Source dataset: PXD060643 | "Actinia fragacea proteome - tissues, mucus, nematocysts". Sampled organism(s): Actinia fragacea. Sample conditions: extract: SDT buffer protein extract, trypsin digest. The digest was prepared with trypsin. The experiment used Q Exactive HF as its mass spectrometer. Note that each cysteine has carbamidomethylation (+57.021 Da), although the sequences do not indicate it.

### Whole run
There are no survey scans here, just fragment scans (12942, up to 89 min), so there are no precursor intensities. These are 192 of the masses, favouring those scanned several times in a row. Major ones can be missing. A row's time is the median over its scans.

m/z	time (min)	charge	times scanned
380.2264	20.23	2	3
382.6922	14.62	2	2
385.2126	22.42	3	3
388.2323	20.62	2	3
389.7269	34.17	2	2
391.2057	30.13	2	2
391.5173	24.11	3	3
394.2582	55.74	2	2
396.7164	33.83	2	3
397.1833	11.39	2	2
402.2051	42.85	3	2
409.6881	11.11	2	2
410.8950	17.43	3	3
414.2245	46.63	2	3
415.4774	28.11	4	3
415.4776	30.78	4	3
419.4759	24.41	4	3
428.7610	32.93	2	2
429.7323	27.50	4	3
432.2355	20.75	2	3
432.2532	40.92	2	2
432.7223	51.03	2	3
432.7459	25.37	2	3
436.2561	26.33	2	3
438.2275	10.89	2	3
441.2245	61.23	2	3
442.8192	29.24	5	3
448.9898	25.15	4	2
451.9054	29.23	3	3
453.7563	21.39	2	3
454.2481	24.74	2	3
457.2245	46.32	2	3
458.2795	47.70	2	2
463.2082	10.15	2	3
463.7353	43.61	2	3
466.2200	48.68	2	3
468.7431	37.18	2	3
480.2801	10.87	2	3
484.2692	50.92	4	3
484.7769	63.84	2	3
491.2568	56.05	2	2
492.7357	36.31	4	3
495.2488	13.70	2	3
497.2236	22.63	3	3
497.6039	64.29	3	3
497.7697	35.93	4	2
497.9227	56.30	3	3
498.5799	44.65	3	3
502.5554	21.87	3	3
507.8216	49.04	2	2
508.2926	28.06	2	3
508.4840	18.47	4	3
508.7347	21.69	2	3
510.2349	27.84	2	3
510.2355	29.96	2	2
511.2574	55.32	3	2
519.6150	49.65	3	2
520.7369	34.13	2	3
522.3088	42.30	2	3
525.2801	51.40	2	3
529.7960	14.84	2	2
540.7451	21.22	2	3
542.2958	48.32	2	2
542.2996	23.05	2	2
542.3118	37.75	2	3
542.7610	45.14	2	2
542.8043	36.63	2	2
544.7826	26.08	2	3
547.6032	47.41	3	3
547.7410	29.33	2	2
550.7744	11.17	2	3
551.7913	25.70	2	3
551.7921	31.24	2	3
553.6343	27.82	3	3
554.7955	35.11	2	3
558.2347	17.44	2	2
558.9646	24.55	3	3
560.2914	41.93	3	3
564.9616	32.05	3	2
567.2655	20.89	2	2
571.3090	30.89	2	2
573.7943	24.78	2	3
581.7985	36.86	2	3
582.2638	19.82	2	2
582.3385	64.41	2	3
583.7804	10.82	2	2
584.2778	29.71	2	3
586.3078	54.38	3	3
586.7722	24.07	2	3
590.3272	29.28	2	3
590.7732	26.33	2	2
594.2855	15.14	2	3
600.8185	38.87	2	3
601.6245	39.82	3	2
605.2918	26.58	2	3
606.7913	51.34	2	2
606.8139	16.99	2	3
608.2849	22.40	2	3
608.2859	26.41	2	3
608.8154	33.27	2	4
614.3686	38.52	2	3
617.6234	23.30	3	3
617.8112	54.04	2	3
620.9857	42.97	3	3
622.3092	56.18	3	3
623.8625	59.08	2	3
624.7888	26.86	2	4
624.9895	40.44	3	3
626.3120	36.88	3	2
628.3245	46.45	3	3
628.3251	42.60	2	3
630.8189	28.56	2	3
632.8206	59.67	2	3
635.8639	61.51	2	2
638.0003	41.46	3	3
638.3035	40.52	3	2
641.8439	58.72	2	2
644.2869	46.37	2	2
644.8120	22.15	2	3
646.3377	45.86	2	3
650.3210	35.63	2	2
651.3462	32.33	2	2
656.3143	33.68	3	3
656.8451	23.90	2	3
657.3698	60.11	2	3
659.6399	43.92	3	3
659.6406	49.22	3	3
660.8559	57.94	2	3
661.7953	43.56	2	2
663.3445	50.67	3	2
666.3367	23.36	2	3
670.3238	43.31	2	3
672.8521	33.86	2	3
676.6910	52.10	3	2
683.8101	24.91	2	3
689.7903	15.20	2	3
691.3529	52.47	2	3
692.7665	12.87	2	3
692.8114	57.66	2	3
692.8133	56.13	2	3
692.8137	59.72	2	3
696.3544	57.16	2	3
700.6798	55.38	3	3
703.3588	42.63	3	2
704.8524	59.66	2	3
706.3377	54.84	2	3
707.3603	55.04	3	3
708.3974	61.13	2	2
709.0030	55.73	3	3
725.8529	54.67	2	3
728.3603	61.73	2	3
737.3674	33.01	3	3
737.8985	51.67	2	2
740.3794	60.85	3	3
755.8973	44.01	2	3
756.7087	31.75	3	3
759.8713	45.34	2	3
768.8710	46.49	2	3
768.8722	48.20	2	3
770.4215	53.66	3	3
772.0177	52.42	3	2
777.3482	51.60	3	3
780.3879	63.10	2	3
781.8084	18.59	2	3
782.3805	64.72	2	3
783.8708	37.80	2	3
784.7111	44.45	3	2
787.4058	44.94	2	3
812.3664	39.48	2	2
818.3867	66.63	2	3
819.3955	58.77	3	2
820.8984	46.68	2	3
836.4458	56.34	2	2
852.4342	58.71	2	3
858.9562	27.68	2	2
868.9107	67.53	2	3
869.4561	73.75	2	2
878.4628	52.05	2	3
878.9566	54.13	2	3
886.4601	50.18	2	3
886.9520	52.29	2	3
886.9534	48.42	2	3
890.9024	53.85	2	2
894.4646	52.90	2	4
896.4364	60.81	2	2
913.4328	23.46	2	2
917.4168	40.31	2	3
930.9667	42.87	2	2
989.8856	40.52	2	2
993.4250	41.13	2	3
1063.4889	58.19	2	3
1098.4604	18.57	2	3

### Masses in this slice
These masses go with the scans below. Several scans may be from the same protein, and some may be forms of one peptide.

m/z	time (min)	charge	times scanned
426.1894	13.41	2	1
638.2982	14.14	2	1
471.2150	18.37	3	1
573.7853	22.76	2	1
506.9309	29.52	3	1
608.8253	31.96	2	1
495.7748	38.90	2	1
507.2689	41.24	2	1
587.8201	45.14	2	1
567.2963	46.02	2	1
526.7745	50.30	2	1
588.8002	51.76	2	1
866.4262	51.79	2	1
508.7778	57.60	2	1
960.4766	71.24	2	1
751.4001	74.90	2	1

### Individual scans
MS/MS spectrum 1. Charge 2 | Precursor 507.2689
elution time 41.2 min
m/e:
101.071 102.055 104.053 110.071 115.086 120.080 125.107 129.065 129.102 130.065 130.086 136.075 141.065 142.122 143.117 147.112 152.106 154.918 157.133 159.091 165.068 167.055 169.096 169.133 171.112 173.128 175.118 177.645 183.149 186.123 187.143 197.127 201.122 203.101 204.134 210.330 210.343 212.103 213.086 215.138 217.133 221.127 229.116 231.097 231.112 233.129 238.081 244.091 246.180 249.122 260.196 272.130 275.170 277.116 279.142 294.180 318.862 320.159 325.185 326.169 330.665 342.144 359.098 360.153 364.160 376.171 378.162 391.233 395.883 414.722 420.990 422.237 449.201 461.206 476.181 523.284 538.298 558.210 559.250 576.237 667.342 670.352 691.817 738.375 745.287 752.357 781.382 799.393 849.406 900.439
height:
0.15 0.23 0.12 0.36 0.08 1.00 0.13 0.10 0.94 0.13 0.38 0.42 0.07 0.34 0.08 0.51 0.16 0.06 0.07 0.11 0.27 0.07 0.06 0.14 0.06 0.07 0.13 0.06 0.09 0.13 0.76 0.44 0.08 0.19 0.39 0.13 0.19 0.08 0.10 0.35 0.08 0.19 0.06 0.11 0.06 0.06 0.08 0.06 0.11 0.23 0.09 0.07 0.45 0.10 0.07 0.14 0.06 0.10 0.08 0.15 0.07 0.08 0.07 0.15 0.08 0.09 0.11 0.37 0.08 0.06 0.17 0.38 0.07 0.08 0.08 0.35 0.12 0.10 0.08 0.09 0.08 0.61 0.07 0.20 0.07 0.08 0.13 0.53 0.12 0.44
Candidate: LTEFTFAGK
P(correct): 0.99
Annotation: 147.112 y1, 204.134 y2, 275.170 y3, 422.237 y4, 523.284 y5, 670.352 y6, 799.393 y7, 900.439 y8, 215.138 b2, 129.102 y1-H2O, 130.086 y1-NH3, 186.123 y2-H2O, 781.382 y7-H2O, 197.127 b2-H2O, 326.169 b3-H2O, 849.406 b8-H2O, 187.143 a2, 101.071 AG-CO internal, 129.065 AG internal, 203.101 TE-CO internal, 213.086 TE-H2O internal, 221.127 FT-CO internal, 231.097 TE internal, 231.112 FT-H2O internal, 249.122 FT internal, 277.116 EF internal, 320.159 TFA internal, 360.153 TEF-H2O internal, 378.162 TEF internal, 102.055 immonium E, 120.080 immonium F

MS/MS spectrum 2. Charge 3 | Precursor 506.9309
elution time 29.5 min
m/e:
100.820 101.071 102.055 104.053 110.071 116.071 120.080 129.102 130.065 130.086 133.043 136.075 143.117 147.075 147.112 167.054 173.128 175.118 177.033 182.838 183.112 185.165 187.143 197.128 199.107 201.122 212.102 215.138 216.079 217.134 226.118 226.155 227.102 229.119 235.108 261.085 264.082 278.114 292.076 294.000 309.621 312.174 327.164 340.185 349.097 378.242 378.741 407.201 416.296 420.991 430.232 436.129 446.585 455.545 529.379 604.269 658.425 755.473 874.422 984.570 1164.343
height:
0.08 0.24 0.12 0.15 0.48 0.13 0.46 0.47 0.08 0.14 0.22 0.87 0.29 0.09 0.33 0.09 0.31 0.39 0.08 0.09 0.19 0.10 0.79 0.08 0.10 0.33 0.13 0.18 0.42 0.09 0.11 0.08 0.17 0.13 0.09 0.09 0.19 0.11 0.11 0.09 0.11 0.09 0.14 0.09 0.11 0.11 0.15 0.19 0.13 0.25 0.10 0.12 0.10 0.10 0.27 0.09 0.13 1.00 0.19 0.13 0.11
Candidate: no reliable match

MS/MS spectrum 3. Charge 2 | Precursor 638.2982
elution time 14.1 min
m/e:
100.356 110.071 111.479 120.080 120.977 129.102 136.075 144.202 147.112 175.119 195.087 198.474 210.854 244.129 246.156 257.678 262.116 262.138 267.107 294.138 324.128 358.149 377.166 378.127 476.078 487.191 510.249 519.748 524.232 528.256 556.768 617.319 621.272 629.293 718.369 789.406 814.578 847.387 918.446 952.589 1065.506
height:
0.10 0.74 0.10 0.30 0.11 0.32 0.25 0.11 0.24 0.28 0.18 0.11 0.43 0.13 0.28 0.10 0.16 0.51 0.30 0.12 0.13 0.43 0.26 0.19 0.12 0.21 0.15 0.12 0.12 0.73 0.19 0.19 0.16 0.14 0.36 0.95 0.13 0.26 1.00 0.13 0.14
Candidate: YGHEATVEE[+14.0157]AR
P(correct): 0.45
Next best: YGHEATVE[+14.0157]EAR 0.40
The site of the modification is ambiguous.
Annotation (top candidate): 175.119 y1, 246.156 y2, 617.319 y5, 718.369 y6, 789.406 y7, 918.446 y8, 528.256 y9 2+, 556.768 y10 2+, 358.149 b3, 487.191 b4, 519.748 y9-NH3 2+, 629.293 prec-H2O 2+, 195.087 GH internal, 267.107 HE internal, 324.128 GHE internal, 110.071 immonium H, 136.075 immonium Y

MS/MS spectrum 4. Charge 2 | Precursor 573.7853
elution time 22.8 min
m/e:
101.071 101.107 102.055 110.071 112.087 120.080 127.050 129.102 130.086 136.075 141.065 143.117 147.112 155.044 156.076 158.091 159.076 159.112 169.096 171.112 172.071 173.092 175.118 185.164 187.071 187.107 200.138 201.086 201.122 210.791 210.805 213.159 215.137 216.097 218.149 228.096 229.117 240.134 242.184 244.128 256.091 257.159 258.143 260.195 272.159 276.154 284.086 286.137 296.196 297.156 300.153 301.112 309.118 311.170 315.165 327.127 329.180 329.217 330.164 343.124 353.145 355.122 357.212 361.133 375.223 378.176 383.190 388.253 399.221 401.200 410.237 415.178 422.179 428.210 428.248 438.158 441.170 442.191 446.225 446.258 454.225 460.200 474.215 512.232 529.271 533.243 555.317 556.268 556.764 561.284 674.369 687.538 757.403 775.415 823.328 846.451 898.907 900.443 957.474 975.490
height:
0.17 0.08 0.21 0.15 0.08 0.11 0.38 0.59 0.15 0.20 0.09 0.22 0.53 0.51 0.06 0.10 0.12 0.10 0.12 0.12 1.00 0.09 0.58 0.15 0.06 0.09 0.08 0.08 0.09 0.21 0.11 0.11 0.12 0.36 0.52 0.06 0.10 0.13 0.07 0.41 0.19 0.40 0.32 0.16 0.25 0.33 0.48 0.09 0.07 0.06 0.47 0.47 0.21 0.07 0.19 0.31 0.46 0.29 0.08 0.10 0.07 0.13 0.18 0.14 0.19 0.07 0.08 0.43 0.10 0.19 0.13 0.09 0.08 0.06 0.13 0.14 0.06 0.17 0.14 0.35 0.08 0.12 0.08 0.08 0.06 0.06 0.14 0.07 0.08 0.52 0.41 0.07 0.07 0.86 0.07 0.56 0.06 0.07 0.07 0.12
Candidate: GNEATLDAVEK
P(correct): 0.99
Annotation: 147.112 y1, 276.154 y2, 375.223 y3, 446.258 y4, 561.284 y5, 674.369 y6, 775.415 y7, 846.451 y8, 975.490 y9, 172.071 b2, 301.112 b3, 129.102 y1-H2O, 130.086 y1-NH3, 258.143 y2-H2O, 357.212 y3-H2O, 428.248 y4-H2O, 757.403 y7-H2O, 155.044 b2-NH3, 284.086 b3-NH3, 355.122 b4-NH3, 286.137 DAV internal, 300.153 LDA internal, 330.164 TLD internal, 399.221 LDAV internal, 401.200 ATLD internal, 415.178 DAVE internal, 101.107 immonium K, 102.055 immonium E

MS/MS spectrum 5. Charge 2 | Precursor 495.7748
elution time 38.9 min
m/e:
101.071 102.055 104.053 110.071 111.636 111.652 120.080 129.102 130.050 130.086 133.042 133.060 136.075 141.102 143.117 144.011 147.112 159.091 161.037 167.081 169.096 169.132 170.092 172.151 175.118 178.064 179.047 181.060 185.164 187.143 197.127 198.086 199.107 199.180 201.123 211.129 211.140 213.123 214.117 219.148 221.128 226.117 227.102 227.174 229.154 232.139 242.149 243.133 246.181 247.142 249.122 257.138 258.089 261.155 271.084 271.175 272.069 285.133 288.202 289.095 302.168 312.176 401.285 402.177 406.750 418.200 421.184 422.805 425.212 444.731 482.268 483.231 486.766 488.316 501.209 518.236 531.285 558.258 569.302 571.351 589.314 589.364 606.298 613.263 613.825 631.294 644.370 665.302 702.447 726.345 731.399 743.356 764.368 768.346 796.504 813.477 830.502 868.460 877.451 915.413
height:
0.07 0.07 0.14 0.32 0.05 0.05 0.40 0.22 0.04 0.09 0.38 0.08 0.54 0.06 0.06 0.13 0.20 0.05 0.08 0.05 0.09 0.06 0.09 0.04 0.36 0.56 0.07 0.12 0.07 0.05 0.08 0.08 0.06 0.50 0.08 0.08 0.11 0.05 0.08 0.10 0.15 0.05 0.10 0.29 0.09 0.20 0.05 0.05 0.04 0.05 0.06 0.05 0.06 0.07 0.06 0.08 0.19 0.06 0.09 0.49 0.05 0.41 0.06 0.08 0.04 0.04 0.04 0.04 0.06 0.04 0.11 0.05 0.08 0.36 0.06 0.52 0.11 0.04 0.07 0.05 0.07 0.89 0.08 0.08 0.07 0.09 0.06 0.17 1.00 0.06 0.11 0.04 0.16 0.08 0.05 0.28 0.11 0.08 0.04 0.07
Candidate: CQLTSILR
P(correct): 0.99
Annotation: 175.118 y1, 288.202 y2, 401.285 y3, 488.316 y4, 589.364 y5, 702.447 y6, 830.502 y7, 289.095 b2, 402.177 b3, 271.175 y2-NH3, 571.351 y5-H2O, 813.477 y7-NH3, 406.750 y7-H2O 2+, 271.084 b2-H2O, 272.069 b2-NH3, 133.042 a1, 486.766 prec-H2O 2+, 302.168 LTS internal, 101.071 immonium Q

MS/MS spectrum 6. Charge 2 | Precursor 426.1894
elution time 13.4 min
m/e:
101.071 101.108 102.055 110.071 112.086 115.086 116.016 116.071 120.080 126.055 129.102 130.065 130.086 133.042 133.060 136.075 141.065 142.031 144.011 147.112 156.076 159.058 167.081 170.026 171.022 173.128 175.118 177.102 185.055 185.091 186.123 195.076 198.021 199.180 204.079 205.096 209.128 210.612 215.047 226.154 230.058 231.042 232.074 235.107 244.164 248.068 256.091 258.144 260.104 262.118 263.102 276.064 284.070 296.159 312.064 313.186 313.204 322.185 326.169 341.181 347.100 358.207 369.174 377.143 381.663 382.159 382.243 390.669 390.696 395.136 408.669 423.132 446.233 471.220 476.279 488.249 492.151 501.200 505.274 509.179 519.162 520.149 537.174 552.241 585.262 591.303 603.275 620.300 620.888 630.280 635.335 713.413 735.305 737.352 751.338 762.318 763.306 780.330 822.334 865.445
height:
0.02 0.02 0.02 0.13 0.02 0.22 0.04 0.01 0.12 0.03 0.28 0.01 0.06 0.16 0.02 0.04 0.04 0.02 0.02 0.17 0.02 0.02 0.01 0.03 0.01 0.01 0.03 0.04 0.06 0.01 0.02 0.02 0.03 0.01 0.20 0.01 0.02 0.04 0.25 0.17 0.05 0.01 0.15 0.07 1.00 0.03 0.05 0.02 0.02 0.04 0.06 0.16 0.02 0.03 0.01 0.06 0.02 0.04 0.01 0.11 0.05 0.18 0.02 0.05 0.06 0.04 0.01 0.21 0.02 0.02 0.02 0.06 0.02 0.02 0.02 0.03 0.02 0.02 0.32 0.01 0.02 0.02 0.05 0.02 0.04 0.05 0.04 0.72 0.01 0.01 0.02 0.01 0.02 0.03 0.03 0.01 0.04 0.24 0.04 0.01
Candidate: ACDFNPK
P(correct): 0.99
Annotation: 147.112 y1, 244.164 y2, 358.207 y3, 505.274 y4, 620.300 y5, 780.330 y6, 390.669 y6 2+, 232.074 b2, 347.100 b3, 129.102 y1-H2O, 130.086 y1-NH3, 226.154 y2-H2O, 341.181 y3-NH3, 488.249 y4-NH3, 603.275 y5-NH3, 762.318 y6-H2O, 763.306 y6-NH3, 381.663 y6-H2O 2+, 382.159 y6-NH3 2+, 204.079 a2, 235.107 DF-CO internal, 248.068 CD-CO internal, 262.118 FN internal, 263.102 DF internal, 276.064 CD internal, 377.143 DFN internal, 423.132 CDF internal, 537.174 CDFN internal, 101.108 immonium K, 120.080 immonium F, 133.042 immonium C(cam)

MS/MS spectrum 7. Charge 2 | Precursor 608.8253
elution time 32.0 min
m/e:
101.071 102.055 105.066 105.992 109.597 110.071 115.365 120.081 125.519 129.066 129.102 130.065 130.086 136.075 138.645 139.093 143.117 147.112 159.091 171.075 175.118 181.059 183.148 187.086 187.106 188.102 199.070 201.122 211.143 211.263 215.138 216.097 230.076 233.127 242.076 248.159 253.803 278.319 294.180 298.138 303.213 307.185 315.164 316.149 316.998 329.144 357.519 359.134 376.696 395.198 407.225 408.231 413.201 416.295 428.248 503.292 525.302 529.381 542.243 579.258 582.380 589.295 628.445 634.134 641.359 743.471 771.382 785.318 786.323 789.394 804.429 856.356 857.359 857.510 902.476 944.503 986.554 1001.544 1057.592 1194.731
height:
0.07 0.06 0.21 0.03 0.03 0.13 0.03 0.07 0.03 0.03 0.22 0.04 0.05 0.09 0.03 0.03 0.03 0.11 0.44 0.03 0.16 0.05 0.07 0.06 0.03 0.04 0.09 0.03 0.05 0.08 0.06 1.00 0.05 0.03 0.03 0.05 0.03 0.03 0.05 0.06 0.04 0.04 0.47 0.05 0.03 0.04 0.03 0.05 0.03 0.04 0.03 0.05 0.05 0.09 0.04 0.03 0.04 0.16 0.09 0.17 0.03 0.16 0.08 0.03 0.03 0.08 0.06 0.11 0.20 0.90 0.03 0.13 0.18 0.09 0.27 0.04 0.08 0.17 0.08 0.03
Candidate: SQVLPISDETK
P(correct): 0.99
Annotation: 147.112 y1, 248.159 y2, 579.258 y5, 789.394 y7, 395.198 y7 2+, 902.476 y8, 1001.544 y9, 216.097 b2, 315.164 b3, 428.248 b4, 525.302 b5, 129.102 y1-H2O, 130.086 y1-NH3, 771.382 y7-H2O, 199.070 b2-NH3, 298.138 b3-NH3, 188.102 a2, 183.148 LP-CO internal, 201.122 IS internal, 211.143 LP internal, 316.149 ISD internal, 413.201 PISD internal, 542.243 PISDE internal, 101.071 immonium Q, 102.055 immonium E

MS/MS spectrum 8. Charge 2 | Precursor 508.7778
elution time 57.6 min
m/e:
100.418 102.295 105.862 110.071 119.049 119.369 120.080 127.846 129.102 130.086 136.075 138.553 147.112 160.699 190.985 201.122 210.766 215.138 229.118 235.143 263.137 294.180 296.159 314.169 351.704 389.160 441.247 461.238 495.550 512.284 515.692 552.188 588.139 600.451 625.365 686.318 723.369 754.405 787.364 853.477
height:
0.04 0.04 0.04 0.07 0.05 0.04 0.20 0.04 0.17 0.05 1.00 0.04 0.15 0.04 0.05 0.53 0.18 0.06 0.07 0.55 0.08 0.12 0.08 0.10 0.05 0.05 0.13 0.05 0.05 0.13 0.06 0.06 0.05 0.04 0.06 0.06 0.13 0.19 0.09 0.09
Candidate: YVEIAFFK
P(correct): 0.99
Annotation: 147.112 y1, 294.180 y2, 441.247 y3, 512.284 y4, 625.365 y5, 754.405 y6, 853.477 y7, 263.137 b2, 723.369 b6, 129.102 y1-H2O, 130.086 y1-NH3, 235.143 a2, 201.122 VE-CO internal, 229.118 VE internal, 296.159 EIA-H2O internal, 314.169 EIA internal, 461.238 EIAF internal, 120.080 immonium F, 136.075 immonium Y

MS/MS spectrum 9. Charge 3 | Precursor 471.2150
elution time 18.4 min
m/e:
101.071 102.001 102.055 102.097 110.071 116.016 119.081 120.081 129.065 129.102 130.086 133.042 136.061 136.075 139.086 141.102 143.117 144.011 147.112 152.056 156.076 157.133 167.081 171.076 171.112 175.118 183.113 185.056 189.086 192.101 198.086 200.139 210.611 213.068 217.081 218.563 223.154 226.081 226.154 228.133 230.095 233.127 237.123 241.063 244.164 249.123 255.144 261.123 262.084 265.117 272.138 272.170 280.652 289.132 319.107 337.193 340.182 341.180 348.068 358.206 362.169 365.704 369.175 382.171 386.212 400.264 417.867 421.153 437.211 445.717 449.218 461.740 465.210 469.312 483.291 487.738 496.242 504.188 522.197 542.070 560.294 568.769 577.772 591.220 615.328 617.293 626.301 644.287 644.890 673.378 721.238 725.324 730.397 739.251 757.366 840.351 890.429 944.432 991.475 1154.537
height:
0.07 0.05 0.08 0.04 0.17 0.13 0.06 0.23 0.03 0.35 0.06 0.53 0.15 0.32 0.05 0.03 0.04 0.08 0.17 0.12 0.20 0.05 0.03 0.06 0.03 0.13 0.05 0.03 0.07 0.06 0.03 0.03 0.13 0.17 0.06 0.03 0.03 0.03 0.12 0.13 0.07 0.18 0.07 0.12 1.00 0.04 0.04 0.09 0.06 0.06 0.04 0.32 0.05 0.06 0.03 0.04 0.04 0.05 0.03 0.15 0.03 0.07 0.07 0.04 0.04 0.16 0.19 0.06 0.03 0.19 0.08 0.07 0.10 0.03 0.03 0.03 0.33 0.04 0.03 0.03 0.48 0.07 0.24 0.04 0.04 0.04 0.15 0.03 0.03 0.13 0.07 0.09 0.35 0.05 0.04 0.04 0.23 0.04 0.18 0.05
Candidate: CPYTCGLCKPR
P(correct): 0.99
Annotation: 175.118 y1, 272.170 y2, 400.264 y3, 560.294 y4, 280.652 y4 2+, 673.378 y5, 337.193 y5 2+, 730.397 y6, 365.704 y6 2+, 890.429 y7, 445.717 y7 2+, 991.475 y8, 496.242 y8 2+, 1154.537 y9, 577.772 y9 2+, 626.301 y10 2+, 417.867 y10 3+, 421.153 b3, 522.197 b4, 739.251 b6, 255.144 y2-NH3, 272.138 y4-NH3 2+, 568.769 y9-H2O 2+, 617.293 y10-H2O 2+, 504.188 b4-H2O, 721.238 b6-H2O, 133.042 a1, 230.095 a2, 465.210 prec-H2O 3+, 143.117 GL-CO internal, 171.112 GL internal, 226.154 KP internal, 233.127 PY-CO internal, 237.123 YT-CO internal, 261.123 PY internal, 262.084 TC internal, 265.117 YT internal, 289.132 CK internal, 319.107 TCG internal, 362.169 PYT internal, 136.075 immonium Y

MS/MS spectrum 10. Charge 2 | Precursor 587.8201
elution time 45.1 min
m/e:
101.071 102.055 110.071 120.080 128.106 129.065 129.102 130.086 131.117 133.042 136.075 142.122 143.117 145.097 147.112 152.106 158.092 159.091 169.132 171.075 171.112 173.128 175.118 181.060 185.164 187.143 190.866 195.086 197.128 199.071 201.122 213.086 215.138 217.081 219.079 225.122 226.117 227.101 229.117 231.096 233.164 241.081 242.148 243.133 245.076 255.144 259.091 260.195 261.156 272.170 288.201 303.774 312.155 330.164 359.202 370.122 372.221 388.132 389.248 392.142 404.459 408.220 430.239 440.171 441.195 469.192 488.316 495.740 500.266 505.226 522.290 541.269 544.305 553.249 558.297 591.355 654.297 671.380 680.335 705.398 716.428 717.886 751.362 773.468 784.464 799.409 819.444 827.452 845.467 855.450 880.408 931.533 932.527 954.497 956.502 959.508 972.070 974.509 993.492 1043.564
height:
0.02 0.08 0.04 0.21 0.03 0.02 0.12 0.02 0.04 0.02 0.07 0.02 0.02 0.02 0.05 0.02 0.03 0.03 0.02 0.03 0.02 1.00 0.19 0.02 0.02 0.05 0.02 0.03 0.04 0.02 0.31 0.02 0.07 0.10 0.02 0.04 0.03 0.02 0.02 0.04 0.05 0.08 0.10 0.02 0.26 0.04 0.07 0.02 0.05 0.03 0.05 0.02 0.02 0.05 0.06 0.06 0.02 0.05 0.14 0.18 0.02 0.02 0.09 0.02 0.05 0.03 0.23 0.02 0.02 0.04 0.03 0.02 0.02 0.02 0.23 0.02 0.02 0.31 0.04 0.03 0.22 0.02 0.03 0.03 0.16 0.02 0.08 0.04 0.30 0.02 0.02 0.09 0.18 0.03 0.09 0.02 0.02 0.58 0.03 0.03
Candidate: SIEEEVVTLR
P(correct): 0.98
Annotation: 175.118 y1, 288.201 y2, 389.248 y3, 488.316 y4, 716.428 y6, 845.467 y7, 974.509 y8, 544.305 y9 2+, 201.122 b2, 330.164 b3, 158.092 y1-NH3, 372.221 y3-NH3, 827.452 y7-H2O, 956.502 y8-H2O, 312.155 b3-H2O, 441.195 b4-H2O, 173.128 a2, 187.143 TL-CO internal, 197.128 TL-H2O internal, 215.138 TL internal, 225.122 IE-H2O internal, 229.117 EV internal, 231.096 EE-CO internal, 241.081 EE-H2O internal, 243.133 IE internal, 259.091 EE internal, 370.122 EEE-H2O internal, 388.132 EEE internal, 102.055 immonium E
Likely also present: DEFLIQASPR (2+), giving 245.076 b2, 272.170 y2, 359.202 y3, 392.142 b3, 430.239 y4, 505.226 b4, 558.297 y5, 671.380 y6, 784.464 y7, 931.533 y8

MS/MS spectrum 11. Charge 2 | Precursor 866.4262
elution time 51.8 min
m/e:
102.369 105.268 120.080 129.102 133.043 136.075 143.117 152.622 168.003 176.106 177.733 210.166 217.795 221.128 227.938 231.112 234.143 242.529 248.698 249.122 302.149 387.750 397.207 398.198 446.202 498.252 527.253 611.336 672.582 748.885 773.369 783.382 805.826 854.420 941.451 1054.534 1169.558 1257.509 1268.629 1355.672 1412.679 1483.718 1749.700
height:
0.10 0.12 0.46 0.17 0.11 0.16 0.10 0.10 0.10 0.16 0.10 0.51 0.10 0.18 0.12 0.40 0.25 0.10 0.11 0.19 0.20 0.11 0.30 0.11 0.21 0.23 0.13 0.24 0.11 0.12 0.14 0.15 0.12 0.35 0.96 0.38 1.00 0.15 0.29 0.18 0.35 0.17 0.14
Candidate: FTAGSVDISAGDITYSK
P(correct): 0.99
Annotation: 234.143 y2, 397.207 y3, 498.252 y4, 611.336 y5, 783.382 y7, 854.420 y8, 941.451 y9, 1054.534 y10, 1169.558 y11, 1268.629 y12, 1355.672 y13, 1412.679 y14, 1483.718 y15, 249.122 b2, 129.102 y1-H2O, 231.112 b2-H2O, 302.149 b3-H2O, 446.202 b5-H2O, 221.128 a2, 120.080 immonium F, 136.075 immonium Y

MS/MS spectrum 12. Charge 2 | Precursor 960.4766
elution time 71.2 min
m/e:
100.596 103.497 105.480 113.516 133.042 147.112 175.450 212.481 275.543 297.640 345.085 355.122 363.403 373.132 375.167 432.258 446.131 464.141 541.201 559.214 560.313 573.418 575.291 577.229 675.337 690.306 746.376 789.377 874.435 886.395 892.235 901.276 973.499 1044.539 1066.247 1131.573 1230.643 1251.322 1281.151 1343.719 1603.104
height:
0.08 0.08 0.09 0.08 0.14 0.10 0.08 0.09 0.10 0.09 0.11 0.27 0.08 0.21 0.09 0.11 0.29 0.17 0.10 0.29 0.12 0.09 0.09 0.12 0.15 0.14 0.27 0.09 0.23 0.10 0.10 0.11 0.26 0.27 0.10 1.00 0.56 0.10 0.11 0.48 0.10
Candidate: DSCTLLVSAVQADQWVK
P(correct): 0.99
Annotation: 147.112 y1, 432.258 y3, 560.313 y4, 675.337 y5, 746.376 y6, 874.435 y7, 973.499 y8, 1044.539 y9, 1131.573 y10, 1230.643 y11, 1343.719 y12, 464.141 b4, 577.229 b5, 690.306 b6, 789.377 b7, 345.085 b3-H2O, 446.131 b4-H2O, 559.214 b5-H2O, 375.167 CTL internal, 133.042 immonium C(cam)

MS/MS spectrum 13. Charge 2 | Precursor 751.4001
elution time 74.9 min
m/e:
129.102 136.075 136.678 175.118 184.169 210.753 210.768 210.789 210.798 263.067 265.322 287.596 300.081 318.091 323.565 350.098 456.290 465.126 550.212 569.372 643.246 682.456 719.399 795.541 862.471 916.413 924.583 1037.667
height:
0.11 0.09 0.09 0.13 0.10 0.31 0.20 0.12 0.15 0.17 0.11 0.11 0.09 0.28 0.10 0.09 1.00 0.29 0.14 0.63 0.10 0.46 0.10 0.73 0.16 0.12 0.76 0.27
Candidate: DSDM[+15.9949]LELLLPAIR
P(correct): 0.99
Annotation: 175.118 y1, 456.290 y4, 569.372 y5, 682.456 y6, 795.541 y7, 924.583 y8, 1037.667 y9, 318.091 b3, 465.126 b4, 300.081 b3-H2O, 719.399 prec-CH4SO 2+, 263.067 DM[+15.9949] internal, 350.098 SDM[+15.9949] internal

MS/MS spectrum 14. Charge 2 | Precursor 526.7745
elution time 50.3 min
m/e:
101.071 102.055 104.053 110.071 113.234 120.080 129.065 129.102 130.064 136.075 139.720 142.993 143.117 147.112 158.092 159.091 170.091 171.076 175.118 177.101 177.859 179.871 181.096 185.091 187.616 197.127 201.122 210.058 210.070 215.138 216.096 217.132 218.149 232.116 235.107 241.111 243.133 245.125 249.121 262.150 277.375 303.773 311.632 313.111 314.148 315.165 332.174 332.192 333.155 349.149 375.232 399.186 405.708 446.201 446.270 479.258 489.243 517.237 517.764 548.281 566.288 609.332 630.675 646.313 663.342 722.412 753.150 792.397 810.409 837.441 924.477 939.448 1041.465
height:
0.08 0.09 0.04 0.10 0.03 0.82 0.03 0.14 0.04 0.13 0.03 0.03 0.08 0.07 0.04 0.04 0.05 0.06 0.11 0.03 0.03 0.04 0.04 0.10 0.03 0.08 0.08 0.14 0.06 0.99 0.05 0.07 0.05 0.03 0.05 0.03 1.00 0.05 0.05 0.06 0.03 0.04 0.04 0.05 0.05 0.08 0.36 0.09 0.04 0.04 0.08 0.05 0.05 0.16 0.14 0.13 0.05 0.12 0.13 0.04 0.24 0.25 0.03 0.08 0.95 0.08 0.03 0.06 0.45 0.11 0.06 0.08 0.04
Candidate: QSDLYALSR
P(correct): 0.99
Annotation: 175.118 y1, 262.150 y2, 375.232 y3, 446.270 y4, 609.332 y5, 722.412 y6, 837.441 y7, 924.477 y8, 216.096 b2, 158.092 y1-NH3, 245.125 y2-NH3, 313.111 b3-H2O, 101.071 a1, 517.764 prec-H2O 2+, 136.075 immonium Y

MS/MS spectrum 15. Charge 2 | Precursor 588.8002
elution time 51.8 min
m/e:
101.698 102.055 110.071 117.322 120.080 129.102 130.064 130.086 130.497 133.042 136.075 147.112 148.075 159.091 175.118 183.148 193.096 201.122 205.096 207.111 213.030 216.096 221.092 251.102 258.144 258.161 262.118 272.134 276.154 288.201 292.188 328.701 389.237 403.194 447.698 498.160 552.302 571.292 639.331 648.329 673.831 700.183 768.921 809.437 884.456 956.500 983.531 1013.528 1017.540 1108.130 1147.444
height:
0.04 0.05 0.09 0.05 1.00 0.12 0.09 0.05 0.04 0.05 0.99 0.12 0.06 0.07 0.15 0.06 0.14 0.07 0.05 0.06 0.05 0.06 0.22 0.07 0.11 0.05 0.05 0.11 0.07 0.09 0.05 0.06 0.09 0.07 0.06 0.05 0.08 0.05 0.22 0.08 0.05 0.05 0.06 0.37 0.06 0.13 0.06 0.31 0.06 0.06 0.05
Candidate: YGFGISYIEK
P(correct): 0.99
Annotation: 147.112 y1, 276.154 y2, 389.237 y3, 552.302 y4, 639.331 y5, 809.437 y7, 956.500 y8, 1013.528 y9, 221.092 b2, 129.102 y1-H2O, 130.086 y1-NH3, 258.144 y2-H2O, 193.096 a2, 201.122 IS internal, 205.096 GF internal, 251.102 SY internal, 262.118 GFG internal, 102.055 immonium E, 120.080 immonium F, 136.075 immonium Y

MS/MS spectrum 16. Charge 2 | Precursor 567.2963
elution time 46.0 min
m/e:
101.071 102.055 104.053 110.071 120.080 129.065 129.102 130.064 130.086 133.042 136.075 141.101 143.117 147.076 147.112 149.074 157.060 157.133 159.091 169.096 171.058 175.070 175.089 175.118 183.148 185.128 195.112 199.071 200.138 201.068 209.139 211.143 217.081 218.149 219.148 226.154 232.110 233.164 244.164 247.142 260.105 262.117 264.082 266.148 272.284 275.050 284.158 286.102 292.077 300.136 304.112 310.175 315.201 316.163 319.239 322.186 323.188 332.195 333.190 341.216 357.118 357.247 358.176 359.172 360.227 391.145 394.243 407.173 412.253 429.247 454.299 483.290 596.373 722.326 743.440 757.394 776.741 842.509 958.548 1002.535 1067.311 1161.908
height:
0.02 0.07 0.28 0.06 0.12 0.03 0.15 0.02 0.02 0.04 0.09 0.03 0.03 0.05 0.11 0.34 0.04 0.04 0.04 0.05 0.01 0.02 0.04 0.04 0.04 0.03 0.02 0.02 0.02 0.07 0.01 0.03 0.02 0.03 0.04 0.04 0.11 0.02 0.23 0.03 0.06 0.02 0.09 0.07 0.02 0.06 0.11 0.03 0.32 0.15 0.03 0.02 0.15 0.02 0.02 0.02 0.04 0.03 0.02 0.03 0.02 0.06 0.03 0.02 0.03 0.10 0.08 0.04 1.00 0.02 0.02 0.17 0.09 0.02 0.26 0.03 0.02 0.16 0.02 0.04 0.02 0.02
Candidate: MCVFLAPPAK
P(correct): 0.99
Annotation: 147.112 y1, 218.149 y2, 315.201 y3, 412.253 y4, 483.290 y5, 596.373 y6, 743.440 y7, 842.509 y8, 1002.535 y9, 292.077 b2, 391.145 b3, 722.326 b6, 129.102 y1-H2O, 130.086 y1-NH3, 200.138 y2-H2O, 394.243 y4-H2O, 264.082 a2, 141.101 AP-CO internal, 157.133 LA-CO internal, 169.096 AP internal, 185.128 LA internal, 195.112 PP internal, 219.148 VF-CO internal, 232.110 CV-CO internal, 247.142 VF internal, 260.105 CV internal, 266.148 APP internal, 332.195 FLA internal, 360.227 VFL internal, 407.173 CVF internal, 429.247 FLAP internal, 104.053 immonium M, 120.080 immonium F, 133.042 immonium C(cam)

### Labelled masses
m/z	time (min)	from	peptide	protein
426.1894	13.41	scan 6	ACDFNPK	Clathrin light chain (A0A6P8HQW3)
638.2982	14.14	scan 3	YGHEATVEE[+14.0157]AR (site uncertain)	Aminopeptidase (A0A6P8J852)
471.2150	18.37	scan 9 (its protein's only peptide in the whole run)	CPYTCGLCKPR	Uncharacterized protein LOC116287298 isoform X1 (A0A6P8H078) (rests on one peptide)
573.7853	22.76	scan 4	GNEATLDAVEK	Aminopeptidase (A0A6P8J852)
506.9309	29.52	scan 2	no label	-
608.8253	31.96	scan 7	SQVLPISDETK	Alpha-mannosidase (A0A6P8HGV7)
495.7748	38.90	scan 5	CQLTSILR	Uncharacterized protein LOC116305849 (A0A6P8J0I3)
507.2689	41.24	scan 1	LTEFTFAGK	Aminopeptidase (A0A6P8J852)
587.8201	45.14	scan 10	SIEEEVVTLR	Tumor protein D54-like isoform X2 (A0A6P8HK14)
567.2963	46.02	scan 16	MCVFLAPPAK	Alpha-mannosidase (A0A6P8HGV7)
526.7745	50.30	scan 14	QSDLYALSR	Aminopeptidase (A0A6P8J852)
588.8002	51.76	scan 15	YGFGISYIEK	Uncharacterized protein LOC116305849 (A0A6P8J0I3)
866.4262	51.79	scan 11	FTAGSVDISAGDITYSK	Aminopeptidase (A0A6P8J852)
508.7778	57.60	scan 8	YVEIAFFK	Alpha-mannosidase (A0A6P8HGV7)
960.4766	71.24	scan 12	DSCTLLVSAVQADQWVK	Aminopeptidase (A0A6P8J852)
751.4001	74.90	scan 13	DSDM[+15.9949]LELLLPAIR	Aminopeptidase (A0A6P8J852)

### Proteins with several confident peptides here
- Scans 1, 3, 4, 11, 12, 13 and 14: 7 peptides of Aminopeptidase (LOC116307796, A0A6P8J852, Actinia tenebrosa). These scans cover residues 71-79, 107-123, 561-577, 591-603, 616-624, 713-723 and 752-762 of its 910 residues.
- Scans 5 and 15: 2 peptides of Uncharacterized protein LOC116305849 (LOC116305849, A0A6P8J0I3, Actinia tenebrosa). These scans cover residues 130-139 and 219-226 of its 418 residues.
- Scans 7, 8 and 16: 3 peptides of Alpha-mannosidase (LOC116289045, A0A6P8HGV7, Actinia tenebrosa). These scans cover residues 94-101, 521-531 and 832-841 of its 1006 residues.